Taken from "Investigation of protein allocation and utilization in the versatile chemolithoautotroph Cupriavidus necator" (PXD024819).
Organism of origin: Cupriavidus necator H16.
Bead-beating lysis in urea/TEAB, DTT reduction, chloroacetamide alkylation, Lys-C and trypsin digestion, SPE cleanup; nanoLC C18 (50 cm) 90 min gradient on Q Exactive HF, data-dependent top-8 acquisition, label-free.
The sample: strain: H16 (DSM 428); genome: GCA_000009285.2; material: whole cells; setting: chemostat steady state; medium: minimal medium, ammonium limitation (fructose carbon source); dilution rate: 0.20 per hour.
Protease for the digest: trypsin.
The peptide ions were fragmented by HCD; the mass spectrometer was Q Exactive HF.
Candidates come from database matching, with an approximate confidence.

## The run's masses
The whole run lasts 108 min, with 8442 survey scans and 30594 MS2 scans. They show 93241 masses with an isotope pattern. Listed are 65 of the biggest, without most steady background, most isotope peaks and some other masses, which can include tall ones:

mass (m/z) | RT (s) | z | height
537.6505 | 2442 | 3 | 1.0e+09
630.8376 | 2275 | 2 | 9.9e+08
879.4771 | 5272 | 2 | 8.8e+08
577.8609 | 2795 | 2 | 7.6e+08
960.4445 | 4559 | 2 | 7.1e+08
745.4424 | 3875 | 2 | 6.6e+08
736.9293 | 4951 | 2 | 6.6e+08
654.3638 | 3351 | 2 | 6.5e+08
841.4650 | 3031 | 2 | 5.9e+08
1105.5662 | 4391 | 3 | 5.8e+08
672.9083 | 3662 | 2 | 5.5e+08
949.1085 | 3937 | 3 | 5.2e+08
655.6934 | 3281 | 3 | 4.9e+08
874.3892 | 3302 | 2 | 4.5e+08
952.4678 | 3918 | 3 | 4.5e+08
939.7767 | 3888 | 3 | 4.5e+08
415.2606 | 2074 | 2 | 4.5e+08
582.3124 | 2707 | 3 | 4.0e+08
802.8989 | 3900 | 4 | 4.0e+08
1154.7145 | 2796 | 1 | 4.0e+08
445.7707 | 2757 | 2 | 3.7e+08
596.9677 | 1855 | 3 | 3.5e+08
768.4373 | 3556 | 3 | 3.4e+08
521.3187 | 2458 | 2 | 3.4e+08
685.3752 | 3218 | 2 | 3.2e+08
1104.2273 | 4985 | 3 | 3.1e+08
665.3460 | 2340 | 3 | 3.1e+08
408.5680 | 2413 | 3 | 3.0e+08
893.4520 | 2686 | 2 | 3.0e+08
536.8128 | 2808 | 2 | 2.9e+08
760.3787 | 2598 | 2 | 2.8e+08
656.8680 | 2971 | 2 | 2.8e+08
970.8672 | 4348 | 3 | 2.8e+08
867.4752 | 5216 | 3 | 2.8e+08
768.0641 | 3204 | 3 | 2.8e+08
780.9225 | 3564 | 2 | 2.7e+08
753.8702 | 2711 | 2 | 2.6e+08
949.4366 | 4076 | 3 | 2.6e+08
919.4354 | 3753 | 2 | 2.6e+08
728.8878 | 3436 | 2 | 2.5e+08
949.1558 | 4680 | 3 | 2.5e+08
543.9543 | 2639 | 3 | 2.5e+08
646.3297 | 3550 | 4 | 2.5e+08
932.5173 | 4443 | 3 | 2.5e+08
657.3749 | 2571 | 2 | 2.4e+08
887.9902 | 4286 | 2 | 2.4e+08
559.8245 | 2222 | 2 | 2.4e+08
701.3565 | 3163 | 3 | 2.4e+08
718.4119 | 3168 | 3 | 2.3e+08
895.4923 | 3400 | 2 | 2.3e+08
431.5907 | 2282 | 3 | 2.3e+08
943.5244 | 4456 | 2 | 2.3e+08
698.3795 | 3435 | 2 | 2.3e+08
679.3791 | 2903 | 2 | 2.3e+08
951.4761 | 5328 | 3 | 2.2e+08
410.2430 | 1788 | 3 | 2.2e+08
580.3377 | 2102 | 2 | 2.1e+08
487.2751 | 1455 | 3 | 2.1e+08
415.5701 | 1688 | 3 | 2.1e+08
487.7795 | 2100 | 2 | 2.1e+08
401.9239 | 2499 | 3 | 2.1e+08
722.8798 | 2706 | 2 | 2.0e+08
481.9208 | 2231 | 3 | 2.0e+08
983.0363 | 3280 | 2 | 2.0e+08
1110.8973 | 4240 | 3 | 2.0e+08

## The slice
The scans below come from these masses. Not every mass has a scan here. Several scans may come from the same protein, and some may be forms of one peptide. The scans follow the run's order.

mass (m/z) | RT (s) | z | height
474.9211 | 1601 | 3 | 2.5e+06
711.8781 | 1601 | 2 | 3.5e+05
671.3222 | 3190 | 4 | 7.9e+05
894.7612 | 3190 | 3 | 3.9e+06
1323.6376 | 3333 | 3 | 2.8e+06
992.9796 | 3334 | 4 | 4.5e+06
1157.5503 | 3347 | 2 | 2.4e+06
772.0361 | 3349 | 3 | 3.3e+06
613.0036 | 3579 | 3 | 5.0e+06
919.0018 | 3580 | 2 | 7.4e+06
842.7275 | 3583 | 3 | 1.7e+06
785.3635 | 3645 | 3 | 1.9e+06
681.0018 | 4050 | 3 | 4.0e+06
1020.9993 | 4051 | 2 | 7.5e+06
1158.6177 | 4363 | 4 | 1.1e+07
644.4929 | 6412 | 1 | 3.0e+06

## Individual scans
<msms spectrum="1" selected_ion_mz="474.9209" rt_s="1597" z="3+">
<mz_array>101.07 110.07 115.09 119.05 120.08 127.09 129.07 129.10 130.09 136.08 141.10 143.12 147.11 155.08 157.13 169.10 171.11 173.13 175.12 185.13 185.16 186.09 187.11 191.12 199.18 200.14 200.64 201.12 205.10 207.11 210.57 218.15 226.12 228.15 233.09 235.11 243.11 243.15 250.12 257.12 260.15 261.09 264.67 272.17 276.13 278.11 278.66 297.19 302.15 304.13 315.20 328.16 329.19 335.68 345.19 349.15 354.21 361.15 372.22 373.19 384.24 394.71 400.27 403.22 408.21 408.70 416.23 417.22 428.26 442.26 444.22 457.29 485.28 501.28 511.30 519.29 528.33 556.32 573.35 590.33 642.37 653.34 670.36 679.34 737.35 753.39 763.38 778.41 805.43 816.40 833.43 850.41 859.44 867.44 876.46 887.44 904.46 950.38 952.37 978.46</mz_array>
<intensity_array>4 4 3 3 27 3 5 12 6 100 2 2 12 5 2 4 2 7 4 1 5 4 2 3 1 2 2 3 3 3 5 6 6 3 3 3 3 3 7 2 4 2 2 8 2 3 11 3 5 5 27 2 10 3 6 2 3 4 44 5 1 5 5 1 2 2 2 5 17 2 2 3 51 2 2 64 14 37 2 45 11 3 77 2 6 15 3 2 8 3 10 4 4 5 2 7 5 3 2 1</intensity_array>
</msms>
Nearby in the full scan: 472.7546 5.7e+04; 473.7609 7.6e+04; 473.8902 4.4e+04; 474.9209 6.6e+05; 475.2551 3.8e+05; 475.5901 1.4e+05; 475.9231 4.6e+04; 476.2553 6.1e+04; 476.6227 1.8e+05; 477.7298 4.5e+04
First choice: RATVGANYAFGPAK 0.99
Peak identities:
m/z 101.07: int. GA-CO
m/z 120.08: immonium F
m/z 127.09: int. GP-CO
m/z 129.07: int. GA
m/z 129.10: y1-H2O
m/z 130.09: y1-NH3
m/z 136.08: immonium Y
m/z 141.10: int. PA-CO
m/z 147.11: y1
m/z 155.08: int. GP
m/z 169.10: int. PA
m/z 186.09: int. AN
m/z 200.14: y2-H2O
m/z 201.12: y2-NH3
m/z 205.10: int. FG
m/z 207.11: int. YA-CO
m/z 218.15: y2
m/z 226.12: int. GPA
m/z 228.15: b2
m/z 235.11: int. YA
m/z 243.11: int. GAN
m/z 243.15: b5++
m/z 250.12: int. NY-CO
m/z 260.15: y5++
m/z 276.13: int. AFG
m/z 278.11: int. NY
m/z 278.66: b6++
m/z 297.19: y3-H2O
m/z 302.15: int. FGP
m/z 315.20: y3
m/z 329.19: b3
m/z 335.68: b7++
m/z 349.15: int. ANY
m/z 354.21: y4-H2O
m/z 372.22: y4
m/z 373.19: int. AFGP
m/z 400.27: a4
m/z 408.21: b8-H2O++
m/z 408.70: b8-NH3++
m/z 417.22: b8++
m/z 428.26: b4
m/z 444.22: b9-NH3++
m/z 457.29: a5
m/z 485.28: b5
m/z 519.29: y5
m/z 528.33: a6
m/z 556.32: b6
m/z 590.33: y6
m/z 642.37: a7
m/z 653.34: b7-NH3
m/z 670.36: b7
m/z 753.39: y7
m/z 805.43: a8
m/z 816.40: b8-NH3
m/z 833.43: b8
m/z 850.41: y8-NH3
m/z 867.44: y8
m/z 876.46: a9
m/z 887.44: b9-NH3
m/z 904.46: b9
m/z 978.46: y10-NH3

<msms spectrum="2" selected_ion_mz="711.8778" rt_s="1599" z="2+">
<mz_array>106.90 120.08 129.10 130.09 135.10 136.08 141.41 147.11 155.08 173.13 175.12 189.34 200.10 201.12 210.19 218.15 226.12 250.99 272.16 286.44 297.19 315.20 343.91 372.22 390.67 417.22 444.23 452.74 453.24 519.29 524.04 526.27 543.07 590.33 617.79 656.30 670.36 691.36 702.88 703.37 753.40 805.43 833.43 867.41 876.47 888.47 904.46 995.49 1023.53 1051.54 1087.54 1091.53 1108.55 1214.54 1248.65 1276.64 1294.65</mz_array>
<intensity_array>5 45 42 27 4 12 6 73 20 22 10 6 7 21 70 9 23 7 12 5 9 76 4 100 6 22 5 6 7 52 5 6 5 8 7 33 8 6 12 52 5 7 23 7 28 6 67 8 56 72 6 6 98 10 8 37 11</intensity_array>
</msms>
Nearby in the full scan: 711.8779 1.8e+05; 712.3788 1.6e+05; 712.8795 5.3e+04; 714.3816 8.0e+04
Same neutral mass as scan 1, at another charge and at about the same time. Recurring here: that scan's b9, y1, y2, y3, y4, y5, y6 and y7.
First choice: RATVGANYAFGPAK 0.99
Peak identities:
m/z 120.08: immonium F
m/z 129.10: y1-H2O
m/z 130.09: y1-NH3
m/z 136.08: immonium Y
m/z 147.11: y1
m/z 155.08: int. GP
m/z 201.12: y2-NH3
m/z 218.15: y2
m/z 226.12: int. GPA
m/z 272.16: int. ATV
m/z 297.19: y3-H2O
m/z 315.20: y3
m/z 372.22: y4
m/z 417.22: b8++
m/z 452.74: b9++
m/z 519.29: y5
m/z 526.27: b10++
m/z 590.33: y6
m/z 670.36: b7
m/z 702.88: p-H2O++
m/z 703.37: p-NH3++
m/z 753.40: y7
m/z 805.43: a8
m/z 833.43: b8
m/z 876.47: a9
m/z 904.46: b9
m/z 995.49: y10
m/z 1023.53: a10
m/z 1051.54: b10
m/z 1091.53: b11-NH3
m/z 1108.55: b11
m/z 1248.65: a13
m/z 1276.64: b13

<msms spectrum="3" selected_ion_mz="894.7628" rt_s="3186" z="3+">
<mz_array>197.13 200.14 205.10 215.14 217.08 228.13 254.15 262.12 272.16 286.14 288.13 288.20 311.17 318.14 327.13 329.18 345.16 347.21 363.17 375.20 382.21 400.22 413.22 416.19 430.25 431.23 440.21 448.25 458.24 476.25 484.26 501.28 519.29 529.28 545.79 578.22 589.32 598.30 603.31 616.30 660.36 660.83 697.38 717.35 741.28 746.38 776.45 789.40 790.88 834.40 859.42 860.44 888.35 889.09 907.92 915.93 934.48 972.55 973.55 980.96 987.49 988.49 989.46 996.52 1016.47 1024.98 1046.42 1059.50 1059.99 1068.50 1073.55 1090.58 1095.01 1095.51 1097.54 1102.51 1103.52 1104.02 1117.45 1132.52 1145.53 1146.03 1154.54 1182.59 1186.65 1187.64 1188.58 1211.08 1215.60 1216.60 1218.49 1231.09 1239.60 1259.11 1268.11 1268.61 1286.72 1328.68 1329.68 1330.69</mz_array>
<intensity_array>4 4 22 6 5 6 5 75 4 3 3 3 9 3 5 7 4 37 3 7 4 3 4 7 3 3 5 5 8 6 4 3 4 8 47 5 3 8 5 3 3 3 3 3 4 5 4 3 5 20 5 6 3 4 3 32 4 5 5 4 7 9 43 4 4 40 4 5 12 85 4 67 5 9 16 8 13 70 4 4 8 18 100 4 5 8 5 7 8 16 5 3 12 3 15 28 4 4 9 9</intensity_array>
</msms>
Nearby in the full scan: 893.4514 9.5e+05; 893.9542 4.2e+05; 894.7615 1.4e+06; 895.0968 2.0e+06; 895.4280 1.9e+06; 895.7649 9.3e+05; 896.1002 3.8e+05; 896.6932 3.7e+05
First choice: FGGLTASAFYSFNNN[+0.9840]GQEVAGAFRR 0.99
Peak identities:
m/z 197.13: int. LT-H2O
m/z 205.10: b2
m/z 215.14: int. LT
m/z 228.13: int. GGL
m/z 254.15: int. GLT-H2O
m/z 262.12: b3
m/z 272.16: int. GLT
m/z 329.18: int. GGLT
m/z 347.21: a4
m/z 375.20: b4
m/z 448.25: a5
m/z 458.24: b5-H2O
m/z 476.25: b5
m/z 529.28: b6-H2O
m/z 545.79: y10++
m/z 589.32: y5-NH3
m/z 603.31: y11++
m/z 616.30: b7-H2O
m/z 660.36: y6-NH3
m/z 717.35: y13++
m/z 776.45: y7
m/z 790.88: y14++
m/z 834.40: y15++
m/z 889.09: p-NH3+++
m/z 915.93: y16++
m/z 980.96: y17-NH3++
m/z 989.46: y17++
m/z 1016.47: y18-NH3++
m/z 1024.98: y18++
m/z 1059.50: y19-H2O++
m/z 1059.99: y19-NH3++
m/z 1068.50: y19++
m/z 1073.55: y10-NH3
m/z 1090.58: y10
m/z 1095.01: y20-H2O++
m/z 1095.51: y20-NH3++
m/z 1102.51: b11
m/z 1104.02: y20++
m/z 1145.53: y21-H2O++
m/z 1146.03: y21-NH3++
m/z 1154.54: y21++
m/z 1188.58: y11-NH3
m/z 1211.08: y22++
m/z 1231.09: y23-NH3++
m/z 1239.60: y23++
m/z 1259.11: y24-H2O++
m/z 1268.11: y24++
m/z 1268.61: y24++ iso1

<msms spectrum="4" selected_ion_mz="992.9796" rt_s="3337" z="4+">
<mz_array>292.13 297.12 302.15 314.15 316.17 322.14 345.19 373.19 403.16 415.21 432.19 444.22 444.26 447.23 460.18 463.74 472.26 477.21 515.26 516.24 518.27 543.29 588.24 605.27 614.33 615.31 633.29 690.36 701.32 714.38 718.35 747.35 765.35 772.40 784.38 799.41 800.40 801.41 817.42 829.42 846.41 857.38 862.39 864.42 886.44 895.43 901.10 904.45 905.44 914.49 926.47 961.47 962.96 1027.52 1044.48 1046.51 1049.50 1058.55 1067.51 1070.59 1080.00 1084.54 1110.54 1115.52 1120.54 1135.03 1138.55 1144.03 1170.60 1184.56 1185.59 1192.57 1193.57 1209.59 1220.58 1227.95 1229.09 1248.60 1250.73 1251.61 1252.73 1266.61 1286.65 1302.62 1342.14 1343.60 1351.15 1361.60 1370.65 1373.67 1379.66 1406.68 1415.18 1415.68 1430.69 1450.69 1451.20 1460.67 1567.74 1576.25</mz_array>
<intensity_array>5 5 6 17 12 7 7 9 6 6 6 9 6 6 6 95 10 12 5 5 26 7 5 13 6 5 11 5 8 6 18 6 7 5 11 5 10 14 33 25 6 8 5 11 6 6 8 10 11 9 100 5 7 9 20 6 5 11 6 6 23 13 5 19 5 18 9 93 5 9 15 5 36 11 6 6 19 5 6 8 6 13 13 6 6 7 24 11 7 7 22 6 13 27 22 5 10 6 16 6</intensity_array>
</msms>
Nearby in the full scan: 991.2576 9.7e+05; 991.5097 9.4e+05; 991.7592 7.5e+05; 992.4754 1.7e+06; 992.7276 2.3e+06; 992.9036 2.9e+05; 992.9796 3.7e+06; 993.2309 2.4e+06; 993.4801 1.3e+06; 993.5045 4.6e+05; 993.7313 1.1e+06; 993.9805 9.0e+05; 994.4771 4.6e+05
First choice: GQQYGALVSYAAGPFAVGAAYDEIHGSTTGTPPVDASGQR at M+2 0.99
Peak identities:
m/z 292.13: int. QY
m/z 297.12: b3-NH3
m/z 302.15: int. GPF
m/z 314.15: b3
m/z 316.17: int. PFA
m/z 322.14: int. SYA
m/z 373.19: int. AGPF
m/z 415.21: y8++
m/z 447.23: y4
m/z 460.18: b4-NH3
m/z 463.74: y9++
m/z 472.26: int. PFAVG
m/z 477.21: b4
m/z 518.27: y5
m/z 543.29: int. PFAVGA
m/z 588.24: b6-NH3
m/z 605.27: b6
m/z 633.29: y6
m/z 690.36: a7
m/z 701.32: b7-NH3
m/z 718.35: b7
m/z 784.38: y16++
m/z 799.41: b8-H2O
m/z 800.40: b8-NH3
m/z 801.41: b8-NH3 iso1
m/z 817.42: b8
m/z 829.42: y8
m/z 886.44: b9-H2O
m/z 901.10: y27+++
m/z 904.45: b9
m/z 905.44: y18++
m/z 926.47: y9
m/z 962.96: y19++
m/z 1027.52: y10
m/z 1044.48: y20++
m/z 1049.50: b10-H2O
m/z 1067.51: b10
m/z 1080.00: y21++
m/z 1084.54: y11
m/z 1115.52: y22++
m/z 1120.54: b11-H2O
m/z 1135.03: y23-H2O++
m/z 1138.55: b11
m/z 1144.03: y23++
m/z 1184.56: y24-H2O++
m/z 1185.59: y12
m/z 1192.57: b12-NH3
m/z 1193.57: y24++
m/z 1209.59: b12
m/z 1220.58: y25-NH3++
m/z 1229.09: y25++
m/z 1248.60: b13-H2O
m/z 1266.61: b13
m/z 1302.62: y26++
m/z 1342.14: y27-H2O++
m/z 1351.15: y27++
m/z 1370.65: y28-H2O++
m/z 1373.67: y14
m/z 1379.66: y28++
m/z 1415.18: y29++
m/z 1415.68: y29++ iso1
m/z 1430.69: y15
m/z 1450.69: y30++
m/z 1451.20: y30++ iso1
m/z 1567.74: y16

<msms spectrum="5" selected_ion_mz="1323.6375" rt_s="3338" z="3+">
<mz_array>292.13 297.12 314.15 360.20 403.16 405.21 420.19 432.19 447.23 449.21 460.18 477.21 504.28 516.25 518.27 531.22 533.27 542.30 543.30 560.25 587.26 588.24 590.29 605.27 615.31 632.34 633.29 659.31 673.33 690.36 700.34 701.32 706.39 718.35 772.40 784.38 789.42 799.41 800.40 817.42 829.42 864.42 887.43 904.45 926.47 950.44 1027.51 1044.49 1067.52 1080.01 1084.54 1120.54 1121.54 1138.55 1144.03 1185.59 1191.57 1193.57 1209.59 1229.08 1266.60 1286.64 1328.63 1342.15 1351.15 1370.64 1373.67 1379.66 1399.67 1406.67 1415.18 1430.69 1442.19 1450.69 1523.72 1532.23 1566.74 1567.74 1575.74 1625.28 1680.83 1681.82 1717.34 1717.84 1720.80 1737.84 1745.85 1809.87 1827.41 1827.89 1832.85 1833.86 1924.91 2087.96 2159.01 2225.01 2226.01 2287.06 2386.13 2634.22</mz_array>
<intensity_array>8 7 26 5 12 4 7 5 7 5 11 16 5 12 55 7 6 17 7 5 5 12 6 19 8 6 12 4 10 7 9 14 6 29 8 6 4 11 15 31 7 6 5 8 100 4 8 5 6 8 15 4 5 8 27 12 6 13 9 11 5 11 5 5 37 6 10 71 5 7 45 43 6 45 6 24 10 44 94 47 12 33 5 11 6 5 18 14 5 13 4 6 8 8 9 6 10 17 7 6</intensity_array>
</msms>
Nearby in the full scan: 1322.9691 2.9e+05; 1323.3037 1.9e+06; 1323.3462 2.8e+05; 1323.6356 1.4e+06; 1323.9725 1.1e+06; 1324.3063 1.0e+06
First choice: GQQYGALVSYAAGPFAVGAAYDEIHGSTTGTPPVDASGQR at M+2 0.99
Peak identities:
m/z 292.13: int. QY
m/z 297.12: b3-NH3
m/z 314.15: b3
m/z 360.20: y3
m/z 405.21: int. YGAL
m/z 420.19: int. QQY
m/z 447.23: y4
m/z 449.21: a4
m/z 460.18: b4-NH3
m/z 477.21: b4
m/z 518.27: y5
m/z 587.26: b6-H2O
m/z 588.24: b6-NH3
m/z 605.27: b6
m/z 633.29: y6
m/z 690.36: a7
m/z 700.34: b7-H2O
m/z 701.32: b7-NH3
m/z 718.35: b7
m/z 784.38: y16++
m/z 789.42: a8
m/z 799.41: b8-H2O
m/z 800.40: b8-NH3
m/z 817.42: b8
m/z 829.42: y8
m/z 887.43: b9-NH3
m/z 904.45: b9
m/z 926.47: y9
m/z 1027.51: y10
m/z 1044.49: y20++
m/z 1067.52: b10
m/z 1080.01: y21++
m/z 1084.54: y11
m/z 1120.54: b11-H2O
m/z 1121.54: b11-H2O iso1
m/z 1138.55: b11
m/z 1144.03: y23++
m/z 1185.59: y12
m/z 1191.57: b12-H2O
m/z 1193.57: y24++
m/z 1209.59: b12
m/z 1229.08: y25++
m/z 1266.60: b13
m/z 1286.64: y13
m/z 1342.15: y27-H2O++
m/z 1351.15: y27++
m/z 1370.64: y28-H2O++
m/z 1373.67: y14
m/z 1379.66: y28++
m/z 1406.67: y29-NH3++
m/z 1415.18: y29++
m/z 1430.69: y15
m/z 1442.19: b29++
m/z 1450.69: y30++
m/z 1523.72: y31-NH3++
m/z 1532.23: y31++
m/z 1566.74: y32-H2O++
m/z 1567.74: y16
m/z 1575.74: y32++
m/z 1625.28: y33++
m/z 1680.83: b17
m/z 1681.82: y34++
m/z 1717.34: y35++
m/z 1717.84: y35++ iso1
m/z 1737.84: b18
m/z 1745.85: y36++
m/z 1809.87: y18
m/z 1832.85: b38++
m/z 1924.91: y19
m/z 2087.96: y20
m/z 2159.01: y21
m/z 2287.06: b23
m/z 2386.13: y24

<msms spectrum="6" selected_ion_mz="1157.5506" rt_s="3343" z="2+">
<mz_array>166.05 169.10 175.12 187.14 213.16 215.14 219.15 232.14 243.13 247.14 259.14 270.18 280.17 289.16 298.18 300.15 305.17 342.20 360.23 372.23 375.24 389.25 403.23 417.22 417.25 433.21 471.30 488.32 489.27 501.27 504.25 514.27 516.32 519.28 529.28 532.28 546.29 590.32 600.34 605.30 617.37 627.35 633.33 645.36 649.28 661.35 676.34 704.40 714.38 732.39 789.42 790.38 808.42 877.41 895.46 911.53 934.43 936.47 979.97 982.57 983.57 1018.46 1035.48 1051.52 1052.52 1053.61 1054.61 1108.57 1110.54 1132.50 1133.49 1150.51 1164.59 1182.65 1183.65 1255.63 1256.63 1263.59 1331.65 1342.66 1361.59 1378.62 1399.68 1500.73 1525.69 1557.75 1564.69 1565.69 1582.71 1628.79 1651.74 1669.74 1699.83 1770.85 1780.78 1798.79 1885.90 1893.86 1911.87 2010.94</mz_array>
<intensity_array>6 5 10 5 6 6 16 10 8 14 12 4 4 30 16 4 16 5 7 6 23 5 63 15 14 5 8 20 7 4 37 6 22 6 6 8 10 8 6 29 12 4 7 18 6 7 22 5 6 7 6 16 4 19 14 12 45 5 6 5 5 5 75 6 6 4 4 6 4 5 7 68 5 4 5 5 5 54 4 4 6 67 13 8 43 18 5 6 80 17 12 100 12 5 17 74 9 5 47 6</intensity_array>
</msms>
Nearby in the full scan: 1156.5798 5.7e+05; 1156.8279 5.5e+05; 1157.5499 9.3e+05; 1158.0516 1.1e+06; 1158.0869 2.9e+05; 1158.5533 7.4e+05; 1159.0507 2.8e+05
First choice: GVFVLESGFDLDTGSNATSQGGR 0.99
Peak identities:
m/z 175.12: y1
m/z 213.16: int. VL
m/z 215.14: int. LE-CO
m/z 219.15: int. VF-CO
m/z 232.14: y2
m/z 243.13: int. LE
m/z 247.14: int. VF
m/z 289.16: y3
m/z 342.20: int. VLE
m/z 360.23: int. FVL
m/z 375.24: a4
m/z 403.23: b4
m/z 417.22: y4
m/z 433.21: int. GFDL
m/z 488.32: a5
m/z 489.27: int. FVLE
m/z 504.25: y5
m/z 516.32: b5
m/z 605.30: y6
m/z 617.37: a6
m/z 627.35: b6-H2O
m/z 645.36: b6
m/z 676.34: y7
m/z 704.40: a7
m/z 714.38: b7-H2O
m/z 732.39: b7
m/z 789.42: b8
m/z 790.38: y8
m/z 877.41: y9
m/z 934.43: y10
m/z 1018.46: y11-NH3
m/z 1035.48: y11
m/z 1051.52: b10
m/z 1052.52: b10 iso1
m/z 1132.50: y12-H2O
m/z 1133.49: y12-NH3
m/z 1150.51: y12
m/z 1164.59: b11
m/z 1263.59: y13
m/z 1361.59: y14-NH3
m/z 1378.62: y14
m/z 1525.69: y15
m/z 1564.69: y16-H2O
m/z 1565.69: y16-NH3
m/z 1582.71: y16
m/z 1651.74: y17-H2O
m/z 1669.74: y17
m/z 1780.78: y18-H2O
m/z 1798.79: y18
m/z 1893.86: y19-H2O
m/z 1911.87: y19
m/z 2010.94: y20

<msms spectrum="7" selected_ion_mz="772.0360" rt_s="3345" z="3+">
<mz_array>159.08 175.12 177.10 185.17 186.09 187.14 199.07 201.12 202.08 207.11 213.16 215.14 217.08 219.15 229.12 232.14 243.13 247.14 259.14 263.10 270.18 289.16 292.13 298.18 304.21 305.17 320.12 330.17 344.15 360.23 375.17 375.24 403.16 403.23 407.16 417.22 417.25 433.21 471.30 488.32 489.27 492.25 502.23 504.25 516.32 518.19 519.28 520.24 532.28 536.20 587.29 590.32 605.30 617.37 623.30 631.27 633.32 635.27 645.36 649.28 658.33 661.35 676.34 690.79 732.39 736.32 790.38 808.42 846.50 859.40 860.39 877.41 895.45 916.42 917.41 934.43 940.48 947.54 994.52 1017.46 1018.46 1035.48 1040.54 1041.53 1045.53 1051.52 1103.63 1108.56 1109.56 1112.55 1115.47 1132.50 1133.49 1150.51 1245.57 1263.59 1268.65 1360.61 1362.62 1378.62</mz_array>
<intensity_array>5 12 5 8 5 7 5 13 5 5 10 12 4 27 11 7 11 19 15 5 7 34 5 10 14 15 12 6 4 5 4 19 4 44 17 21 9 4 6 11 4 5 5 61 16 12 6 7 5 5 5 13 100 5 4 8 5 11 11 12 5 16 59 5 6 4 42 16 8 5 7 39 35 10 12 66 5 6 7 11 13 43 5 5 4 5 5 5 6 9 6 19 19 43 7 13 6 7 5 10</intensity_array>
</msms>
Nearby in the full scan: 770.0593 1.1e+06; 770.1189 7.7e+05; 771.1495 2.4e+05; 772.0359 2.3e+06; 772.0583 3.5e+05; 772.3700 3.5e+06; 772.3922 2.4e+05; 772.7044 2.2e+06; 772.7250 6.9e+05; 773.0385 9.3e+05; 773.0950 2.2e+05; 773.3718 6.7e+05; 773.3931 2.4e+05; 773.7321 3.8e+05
The same neutral mass as scan 6, at another charge and at about the same time. Recurring here: that scan's y7, y8, y9, y10, y11, y12, y13 and y14.
First choice: GVFVLESGFDLDTGSNATSQGGR 0.99
Peak identities:
m/z 159.08: int. TG
m/z 175.12: y1
m/z 185.17: int. VL-CO
m/z 186.09: int. NA
m/z 199.07: int. ES-H2O
m/z 202.08: int. SN
m/z 213.16: int. VL
m/z 215.14: int. LE-CO
m/z 217.08: int. ES
m/z 219.15: int. VF-CO
m/z 232.14: y2
m/z 243.13: int. LE
m/z 247.14: int. VF
m/z 263.10: int. FD
m/z 289.16: y3
m/z 292.13: int. SGF
m/z 320.12: int. GFD
m/z 330.17: int. LES
m/z 344.15: int. DLD
m/z 360.23: int. FVL
m/z 375.24: a4
m/z 403.23: b4
m/z 407.16: int. SGFD
m/z 417.22: y4
m/z 433.21: int. GFDL
m/z 488.32: a5
m/z 489.27: int. FVLE
m/z 504.25: y5
m/z 516.32: b5
m/z 587.29: y6-H2O
m/z 605.30: y6
m/z 617.37: a6
m/z 623.30: y13-H2O++
m/z 645.36: b6
m/z 658.33: y7-H2O
m/z 676.34: y7
m/z 732.39: b7
m/z 790.38: y8
m/z 859.40: y9-H2O
m/z 860.39: y9-NH3
m/z 877.41: y9
m/z 916.42: y10-H2O
m/z 917.41: y10-NH3
m/z 934.43: y10
m/z 1017.46: y11-H2O
m/z 1018.46: y11-NH3
m/z 1035.48: y11
m/z 1051.52: b10
m/z 1132.50: y12-H2O
m/z 1133.49: y12-H2O iso1
m/z 1150.51: y12
m/z 1245.57: y13-H2O
m/z 1263.59: y13
m/z 1360.61: y14-H2O
m/z 1378.62: y14
Likely also present: LDEVREALADVGVTGLTVTEVK (3+, m/z 772.09): b2 229.12, y8 846.50, y9 947.54, y11 1103.63, b10 1112.55, b12 1268.65

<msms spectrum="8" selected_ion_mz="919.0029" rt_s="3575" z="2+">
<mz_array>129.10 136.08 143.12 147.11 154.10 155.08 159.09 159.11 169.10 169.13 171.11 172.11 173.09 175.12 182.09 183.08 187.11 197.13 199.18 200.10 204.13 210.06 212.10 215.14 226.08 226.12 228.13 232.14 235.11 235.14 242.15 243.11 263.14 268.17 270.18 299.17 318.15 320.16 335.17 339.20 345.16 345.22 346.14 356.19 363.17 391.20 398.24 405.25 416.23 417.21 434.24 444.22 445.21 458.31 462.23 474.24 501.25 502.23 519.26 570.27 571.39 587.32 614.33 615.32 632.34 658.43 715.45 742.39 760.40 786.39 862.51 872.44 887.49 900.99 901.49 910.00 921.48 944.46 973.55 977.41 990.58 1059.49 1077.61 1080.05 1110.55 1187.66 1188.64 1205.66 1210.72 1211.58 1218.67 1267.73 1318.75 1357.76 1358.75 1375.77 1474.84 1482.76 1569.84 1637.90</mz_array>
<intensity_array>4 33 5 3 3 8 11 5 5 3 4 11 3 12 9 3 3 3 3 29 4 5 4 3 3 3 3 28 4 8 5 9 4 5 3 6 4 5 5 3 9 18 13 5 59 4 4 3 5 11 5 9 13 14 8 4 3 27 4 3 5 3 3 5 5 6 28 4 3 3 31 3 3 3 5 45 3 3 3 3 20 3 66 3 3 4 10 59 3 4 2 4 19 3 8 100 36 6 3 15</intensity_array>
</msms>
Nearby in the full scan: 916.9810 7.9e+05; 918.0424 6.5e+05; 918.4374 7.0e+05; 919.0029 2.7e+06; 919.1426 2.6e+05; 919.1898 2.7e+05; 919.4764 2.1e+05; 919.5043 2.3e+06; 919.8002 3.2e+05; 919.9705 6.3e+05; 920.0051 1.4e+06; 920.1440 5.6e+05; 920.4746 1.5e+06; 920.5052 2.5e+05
First choice: QAYVGLQSQFGSLLLGR 0.99
Peak identities:
m/z 136.08: immonium Y
m/z 143.12: int. GL-CO
m/z 171.11: int. GL
m/z 172.11: a2
m/z 175.12: y1
m/z 182.09: b2-H2O
m/z 183.08: b2-NH3
m/z 200.10: b2
m/z 232.14: y2
m/z 235.11: int. AY
m/z 235.14: int. YV-CO
m/z 242.15: int. LQ
m/z 263.14: int. YV
m/z 270.18: int. VGL
m/z 299.17: int. GLQ
m/z 320.16: int. YVG
m/z 335.17: a3
m/z 345.16: b3-H2O
m/z 345.22: y3
m/z 346.14: b3-NH3
m/z 363.17: b3
m/z 391.20: int. AYVG
m/z 398.24: int. VGLQ
m/z 434.24: a4
m/z 444.22: b4-H2O
m/z 445.21: b4-NH3
m/z 458.31: y4
m/z 462.23: b4
m/z 501.25: b5-H2O
m/z 502.23: b5-NH3
m/z 519.26: b5
m/z 571.39: y5
m/z 614.33: b6-H2O
m/z 615.32: b6-NH3
m/z 632.34: b6
m/z 658.43: y6
m/z 715.45: y7
m/z 742.39: b7-H2O
m/z 760.40: b7
m/z 862.51: y8
m/z 910.00: p-H2O++
m/z 973.55: y9-NH3
m/z 990.58: y9
m/z 1077.61: y10
m/z 1187.66: y11-H2O
m/z 1188.64: y11-NH3
m/z 1205.66: y11
m/z 1318.75: y12
m/z 1357.76: y13-H2O
m/z 1358.75: y13-NH3
m/z 1375.77: y13
m/z 1474.84: y14
m/z 1637.90: y15

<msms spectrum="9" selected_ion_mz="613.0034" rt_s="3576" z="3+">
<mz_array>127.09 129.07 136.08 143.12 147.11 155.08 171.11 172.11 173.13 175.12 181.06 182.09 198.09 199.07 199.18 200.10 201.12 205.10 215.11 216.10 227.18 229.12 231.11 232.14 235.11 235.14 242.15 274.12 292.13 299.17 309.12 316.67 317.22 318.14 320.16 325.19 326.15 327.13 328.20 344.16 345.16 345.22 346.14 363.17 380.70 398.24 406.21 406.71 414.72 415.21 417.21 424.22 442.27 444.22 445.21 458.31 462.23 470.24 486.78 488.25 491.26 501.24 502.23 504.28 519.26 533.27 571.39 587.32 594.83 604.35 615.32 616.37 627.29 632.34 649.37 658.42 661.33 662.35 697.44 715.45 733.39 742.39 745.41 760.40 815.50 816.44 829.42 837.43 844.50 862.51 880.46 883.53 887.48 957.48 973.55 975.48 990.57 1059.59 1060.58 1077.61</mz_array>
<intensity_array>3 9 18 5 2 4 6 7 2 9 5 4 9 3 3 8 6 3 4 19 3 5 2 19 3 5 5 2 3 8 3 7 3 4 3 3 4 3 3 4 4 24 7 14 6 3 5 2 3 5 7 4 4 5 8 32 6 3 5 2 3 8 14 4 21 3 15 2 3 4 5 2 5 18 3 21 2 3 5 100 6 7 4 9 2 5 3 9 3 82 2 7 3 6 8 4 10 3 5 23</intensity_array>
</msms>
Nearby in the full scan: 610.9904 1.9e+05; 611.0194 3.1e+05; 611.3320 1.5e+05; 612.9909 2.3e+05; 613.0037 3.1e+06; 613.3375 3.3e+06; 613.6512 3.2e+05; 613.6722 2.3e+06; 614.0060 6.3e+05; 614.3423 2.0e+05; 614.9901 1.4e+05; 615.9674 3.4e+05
Same neutral mass as scan 8, at another charge and at about the same time. The peaks in common include that scan's y3, y4, y5, y6, y7, y8, y9 and y10.
First choice: QAYVGLQSQFGSLLLGR 0.99
Peak identities:
m/z 136.08: immonium Y
m/z 143.12: int. GL-CO
m/z 171.11: int. GL
m/z 172.11: a2
m/z 173.13: int. SL-CO
m/z 175.12: y1
m/z 182.09: b2-H2O
m/z 198.09: int. QS-H2O
m/z 199.18: int. LL-CO
m/z 200.10: b2
m/z 201.12: int. SL
m/z 205.10: int. FG
m/z 215.11: y2-NH3
m/z 216.10: int. QS
m/z 227.18: int. LL
m/z 232.14: y2
m/z 235.11: int. AY
m/z 242.15: int. LQ
m/z 274.12: int. FGS-H2O
m/z 292.13: int. FGS
m/z 299.17: int. GLQ
m/z 320.16: int. YVG
m/z 326.15: int. QSQ-H2O
m/z 328.20: y3-NH3
m/z 344.16: int. QSQ
m/z 345.16: b3-H2O
m/z 345.22: y3
m/z 346.14: b3-NH3
m/z 363.17: b3
m/z 398.24: int. VGLQ
m/z 444.22: b4-H2O
m/z 445.21: b4-NH3
m/z 458.31: y4
m/z 462.23: b4
m/z 486.78: y9-H2O++
m/z 491.26: a5
m/z 501.24: b5-H2O
m/z 502.23: b5-NH3
m/z 519.26: b5
m/z 571.39: y5
m/z 604.35: a6
m/z 615.32: b6-NH3
m/z 632.34: b6
m/z 658.42: y6
m/z 697.44: y7-H2O
m/z 715.45: y7
m/z 742.39: b7-H2O
m/z 760.40: b7
m/z 829.42: b8-H2O
m/z 844.50: y8-H2O
m/z 862.51: y8
m/z 957.48: b9-H2O
m/z 973.55: y9-NH3
m/z 990.57: y9
m/z 1059.59: y10-H2O
m/z 1060.58: y10-NH3
m/z 1077.61: y10

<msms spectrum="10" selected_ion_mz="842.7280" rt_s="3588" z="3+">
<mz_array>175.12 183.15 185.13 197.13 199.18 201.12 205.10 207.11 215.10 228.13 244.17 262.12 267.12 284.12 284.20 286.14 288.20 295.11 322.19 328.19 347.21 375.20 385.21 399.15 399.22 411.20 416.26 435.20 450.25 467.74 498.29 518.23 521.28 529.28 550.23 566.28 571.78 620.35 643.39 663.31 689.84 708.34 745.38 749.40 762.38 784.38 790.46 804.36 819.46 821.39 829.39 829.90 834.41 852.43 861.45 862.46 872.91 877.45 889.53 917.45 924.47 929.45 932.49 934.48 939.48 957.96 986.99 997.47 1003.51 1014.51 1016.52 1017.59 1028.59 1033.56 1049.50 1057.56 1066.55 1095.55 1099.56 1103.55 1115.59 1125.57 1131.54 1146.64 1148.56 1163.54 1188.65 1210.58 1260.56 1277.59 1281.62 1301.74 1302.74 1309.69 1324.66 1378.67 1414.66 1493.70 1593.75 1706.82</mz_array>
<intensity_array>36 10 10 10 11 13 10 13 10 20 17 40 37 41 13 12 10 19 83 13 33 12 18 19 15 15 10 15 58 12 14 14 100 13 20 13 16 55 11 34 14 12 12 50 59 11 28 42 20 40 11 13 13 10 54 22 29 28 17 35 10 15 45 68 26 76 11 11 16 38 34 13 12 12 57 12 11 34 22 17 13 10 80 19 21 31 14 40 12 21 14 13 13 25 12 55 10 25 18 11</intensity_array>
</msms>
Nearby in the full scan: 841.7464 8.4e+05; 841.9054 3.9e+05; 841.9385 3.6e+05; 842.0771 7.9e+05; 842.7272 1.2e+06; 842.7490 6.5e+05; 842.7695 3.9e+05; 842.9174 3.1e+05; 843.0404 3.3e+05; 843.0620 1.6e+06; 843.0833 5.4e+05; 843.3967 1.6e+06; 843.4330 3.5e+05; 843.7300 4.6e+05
Relative to scan 3, this peptide measures about 156.10 Da lighter. The peaks in common include that scan's b2, b3 and b4. Shifted by that mass, divided by the ion's charge: that scan's y7 to 620.35 (y6 here), y10 to 934.48 (y9 here), y10++ to 467.74 (y9++ here).
First choice: FGGLTASAFYSFNNN[+0.9840]GQEVAGAFR 0.99
Peak identities:
m/z 175.12: y1
m/z 205.10: b2
m/z 228.13: int. GGL
m/z 262.12: b3
m/z 322.19: y2
m/z 347.21: a4
m/z 375.20: b4
m/z 450.25: y4
m/z 467.74: y9++
m/z 521.28: y5
m/z 529.28: b6-H2O
m/z 620.35: y6
m/z 749.40: y7
m/z 834.41: b9-H2O
m/z 852.43: b9
m/z 877.45: y8
m/z 917.45: y9-NH3
m/z 934.48: y9
m/z 997.47: b10-H2O
m/z 1049.50: y10
m/z 1163.54: y11
m/z 1260.56: y12-NH3
m/z 1277.59: y12

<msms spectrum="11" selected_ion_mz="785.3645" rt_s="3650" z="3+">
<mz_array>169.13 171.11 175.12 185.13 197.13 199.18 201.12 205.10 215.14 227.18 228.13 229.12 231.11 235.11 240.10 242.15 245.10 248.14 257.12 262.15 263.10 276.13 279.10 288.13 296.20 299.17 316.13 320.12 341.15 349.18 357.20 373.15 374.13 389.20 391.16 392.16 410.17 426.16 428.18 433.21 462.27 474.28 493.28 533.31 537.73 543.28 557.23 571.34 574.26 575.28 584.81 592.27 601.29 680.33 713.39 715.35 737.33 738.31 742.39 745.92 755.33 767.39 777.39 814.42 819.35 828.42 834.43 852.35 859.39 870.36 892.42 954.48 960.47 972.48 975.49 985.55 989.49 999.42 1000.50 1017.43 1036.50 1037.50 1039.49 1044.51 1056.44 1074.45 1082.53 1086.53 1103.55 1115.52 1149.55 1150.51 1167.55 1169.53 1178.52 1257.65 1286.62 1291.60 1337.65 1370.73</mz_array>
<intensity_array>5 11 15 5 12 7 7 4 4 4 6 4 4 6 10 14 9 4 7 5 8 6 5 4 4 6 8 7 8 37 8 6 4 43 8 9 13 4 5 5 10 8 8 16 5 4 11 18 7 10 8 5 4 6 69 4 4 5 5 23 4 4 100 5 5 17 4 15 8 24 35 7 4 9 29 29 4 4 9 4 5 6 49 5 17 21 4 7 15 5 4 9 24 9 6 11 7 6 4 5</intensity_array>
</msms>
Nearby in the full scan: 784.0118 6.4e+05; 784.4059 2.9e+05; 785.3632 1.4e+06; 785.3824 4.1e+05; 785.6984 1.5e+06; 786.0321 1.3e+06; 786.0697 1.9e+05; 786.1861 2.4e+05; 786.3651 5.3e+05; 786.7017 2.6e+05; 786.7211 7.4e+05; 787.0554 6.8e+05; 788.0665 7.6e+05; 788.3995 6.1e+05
First choice: QQTSFYDFGLQFDPM[+15.9949]AISSR 0.99
Peak identities:
m/z 171.11: int. GL
m/z 175.12: y1
m/z 185.13: int. AI
m/z 201.12: int. IS
m/z 205.10: int. FG
m/z 235.11: int. SF
m/z 240.10: b2-NH3
m/z 242.15: int. LQ
m/z 245.10: int. PM[+15.9949]
m/z 248.14: int. QF-CO
m/z 257.12: b2
m/z 262.15: y2
m/z 263.10: int. DF
m/z 276.13: int. QF
m/z 279.10: int. YD
m/z 299.17: int. GLQ
m/z 316.13: int. PM[+15.9949]A
m/z 320.12: int. DFG
m/z 341.15: b3-NH3
m/z 349.18: y3
m/z 357.20: y7-CH4SO++
m/z 389.20: y7++
m/z 391.16: int. QFD
m/z 426.16: int. FYD
m/z 428.18: b4-NH3
m/z 433.21: int. DFGL
m/z 462.27: y4
m/z 533.31: y5
m/z 574.26: b5-H2O
m/z 575.28: y10-H2O++
m/z 592.27: b5
m/z 680.33: y6
m/z 713.39: y7-CH4SO
m/z 737.33: b6-H2O
m/z 738.31: b6-NH3
m/z 755.33: b6
m/z 777.39: y7
m/z 828.42: y8-CH4SO
m/z 852.35: b7-H2O
m/z 870.36: b7
m/z 892.42: y8
m/z 975.49: y9-CH4SO
m/z 999.42: b8-H2O
m/z 1017.43: b8
m/z 1039.49: y9
m/z 1056.44: b9-H2O
m/z 1074.45: b9
m/z 1103.55: y10-CH4SO
m/z 1167.55: y10
m/z 1169.53: b10-H2O
m/z 1337.65: y12

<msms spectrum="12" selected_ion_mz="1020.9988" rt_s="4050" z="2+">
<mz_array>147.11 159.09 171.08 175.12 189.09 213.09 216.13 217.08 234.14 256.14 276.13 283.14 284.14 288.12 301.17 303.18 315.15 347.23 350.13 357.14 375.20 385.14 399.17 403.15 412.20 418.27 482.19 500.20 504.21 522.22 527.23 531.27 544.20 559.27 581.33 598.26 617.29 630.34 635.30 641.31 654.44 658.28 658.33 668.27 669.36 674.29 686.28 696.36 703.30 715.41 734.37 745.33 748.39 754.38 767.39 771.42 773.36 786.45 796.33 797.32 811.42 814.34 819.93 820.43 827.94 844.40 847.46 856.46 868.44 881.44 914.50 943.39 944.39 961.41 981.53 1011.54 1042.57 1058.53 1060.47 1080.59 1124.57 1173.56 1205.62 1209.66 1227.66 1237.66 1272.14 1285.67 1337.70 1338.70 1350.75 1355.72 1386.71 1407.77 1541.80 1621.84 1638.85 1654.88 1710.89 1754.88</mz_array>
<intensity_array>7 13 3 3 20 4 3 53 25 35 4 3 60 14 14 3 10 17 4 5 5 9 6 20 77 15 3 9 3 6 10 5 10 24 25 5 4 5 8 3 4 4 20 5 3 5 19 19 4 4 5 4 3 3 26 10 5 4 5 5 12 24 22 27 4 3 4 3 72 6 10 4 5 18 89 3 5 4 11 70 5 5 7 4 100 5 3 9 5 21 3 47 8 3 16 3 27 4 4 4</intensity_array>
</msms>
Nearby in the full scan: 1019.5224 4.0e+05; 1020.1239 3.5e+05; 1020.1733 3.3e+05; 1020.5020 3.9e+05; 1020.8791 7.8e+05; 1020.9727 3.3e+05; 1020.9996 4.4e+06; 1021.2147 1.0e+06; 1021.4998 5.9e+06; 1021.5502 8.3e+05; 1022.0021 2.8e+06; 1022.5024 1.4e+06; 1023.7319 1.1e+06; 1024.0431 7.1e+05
First choice: SEADPWQFVITADYALSK 0.99
Peak identities:
m/z 147.11: y1
m/z 159.09: immonium W
m/z 189.09: a2
m/z 213.09: int. DP
m/z 216.13: y2-H2O
m/z 217.08: b2
m/z 234.14: y2
m/z 256.14: int. PW-CO
m/z 276.13: int. QF
m/z 284.14: int. PW
m/z 288.12: b3
m/z 315.15: int. WQ
m/z 347.23: y3
m/z 350.13: int. ADY
m/z 375.20: int. QFV
m/z 385.14: b4-H2O
m/z 399.17: int. DPW
m/z 403.15: b4
m/z 412.20: int. PWQ
m/z 418.27: y4
m/z 482.19: b5-H2O
m/z 500.20: b5
m/z 527.23: int. DPWQ
m/z 559.27: int. PWQF
m/z 581.33: y5
m/z 658.28: a6
m/z 658.33: int. PWQFV
m/z 668.27: b6-H2O
m/z 669.36: y12-H2O++
m/z 686.28: b6
m/z 696.36: y6
m/z 767.39: y7
m/z 771.42: int. PWQFVI
m/z 796.33: b7-H2O
m/z 797.32: b7-NH3
m/z 811.42: y14-NH3++
m/z 814.34: b7
m/z 819.93: y14++
m/z 820.43: y14++ iso1
m/z 868.44: y8
m/z 943.39: b8-H2O
m/z 961.41: b8
m/z 981.53: y9
m/z 1060.47: b9
m/z 1080.59: y10
m/z 1173.56: b10
m/z 1209.66: y11-H2O
m/z 1227.66: y11
m/z 1337.70: y12-H2O
m/z 1338.70: y12-NH3
m/z 1355.72: y12
m/z 1541.80: y13
m/z 1621.84: y14-NH3
m/z 1638.85: y14

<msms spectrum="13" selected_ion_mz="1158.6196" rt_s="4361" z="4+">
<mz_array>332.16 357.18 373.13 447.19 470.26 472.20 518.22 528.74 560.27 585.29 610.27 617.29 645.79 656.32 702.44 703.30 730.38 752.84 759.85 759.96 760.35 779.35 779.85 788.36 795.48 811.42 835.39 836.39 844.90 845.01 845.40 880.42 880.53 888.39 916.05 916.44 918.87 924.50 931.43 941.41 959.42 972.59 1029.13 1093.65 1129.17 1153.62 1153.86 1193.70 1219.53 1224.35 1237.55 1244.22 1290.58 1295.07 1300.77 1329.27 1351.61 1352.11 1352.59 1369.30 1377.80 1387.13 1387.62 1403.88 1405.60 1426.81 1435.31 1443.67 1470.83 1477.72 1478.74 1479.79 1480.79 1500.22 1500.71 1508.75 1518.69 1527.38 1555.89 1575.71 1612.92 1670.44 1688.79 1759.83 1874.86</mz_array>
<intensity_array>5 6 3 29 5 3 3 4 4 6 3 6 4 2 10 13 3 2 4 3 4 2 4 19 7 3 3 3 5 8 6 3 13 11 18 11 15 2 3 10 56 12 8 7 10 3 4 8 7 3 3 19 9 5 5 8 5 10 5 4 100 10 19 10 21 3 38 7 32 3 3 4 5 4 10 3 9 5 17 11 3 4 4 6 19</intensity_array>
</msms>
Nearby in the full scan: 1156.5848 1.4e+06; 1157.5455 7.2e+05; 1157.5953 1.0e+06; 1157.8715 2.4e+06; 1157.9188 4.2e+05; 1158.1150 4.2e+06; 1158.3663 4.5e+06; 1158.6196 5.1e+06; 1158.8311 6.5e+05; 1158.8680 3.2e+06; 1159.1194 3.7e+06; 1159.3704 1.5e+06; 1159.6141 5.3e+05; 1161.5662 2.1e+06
First choice: no confident match

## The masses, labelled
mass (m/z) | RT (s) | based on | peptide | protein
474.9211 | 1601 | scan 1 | RATVGANYAFGPAK | Porin (Q0K6A1)
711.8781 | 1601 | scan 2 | RATVGANYAFGPAK | Porin (Q0K6A1)
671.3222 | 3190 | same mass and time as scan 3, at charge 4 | FGGLTASAFYSFNNN[+0.9840]GQEVAGAFRR | Porin (Q0K6A1)
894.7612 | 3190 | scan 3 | FGGLTASAFYSFNNN[+0.9840]GQEVAGAFRR | Porin (Q0K6A1)
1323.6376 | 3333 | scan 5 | GQQYGALVSYAAGPFAVGAAYDEIHGSTTGTPPVDASGQR at M+2 | Porin (Q0K6A1)
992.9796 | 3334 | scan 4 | GQQYGALVSYAAGPFAVGAAYDEIHGSTTGTPPVDASGQR at M+2 | Porin (Q0K6A1)
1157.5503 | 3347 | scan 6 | GVFVLESGFDLDTGSNATSQGGR | Porin (Q0K6A1)
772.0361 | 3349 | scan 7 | GVFVLESGFDLDTGSNATSQGGR | Porin (Q0K6A1)
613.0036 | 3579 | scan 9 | QAYVGLQSQFGSLLLGR | Porin (Q0K6A1)
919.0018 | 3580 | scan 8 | QAYVGLQSQFGSLLLGR | Porin (Q0K6A1)
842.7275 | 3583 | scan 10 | FGGLTASAFYSFNNN[+0.9840]GQEVAGAFR | Porin (Q0K6A1)
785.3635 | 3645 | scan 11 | QQTSFYDFGLQFDPM[+15.9949]AISSR | Porin (Q0K6A1)
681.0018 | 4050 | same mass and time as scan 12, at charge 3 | SEADPWQFVITADYALSK | Porin (Q0K6A1)
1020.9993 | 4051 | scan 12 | SEADPWQFVITADYALSK | Porin (Q0K6A1)
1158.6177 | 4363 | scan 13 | unassigned | -
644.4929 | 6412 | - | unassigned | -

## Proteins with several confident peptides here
- Scans 1, 2, 3, 4, 5, 6, 7, 8, 9, 10, 11 and 12: 8 peptides of Porin (H16_A3402, Q0K6A1). These scans cover residues 95-117, 122-158, 182-246, 249-262 and 324-341 of its 390 residues.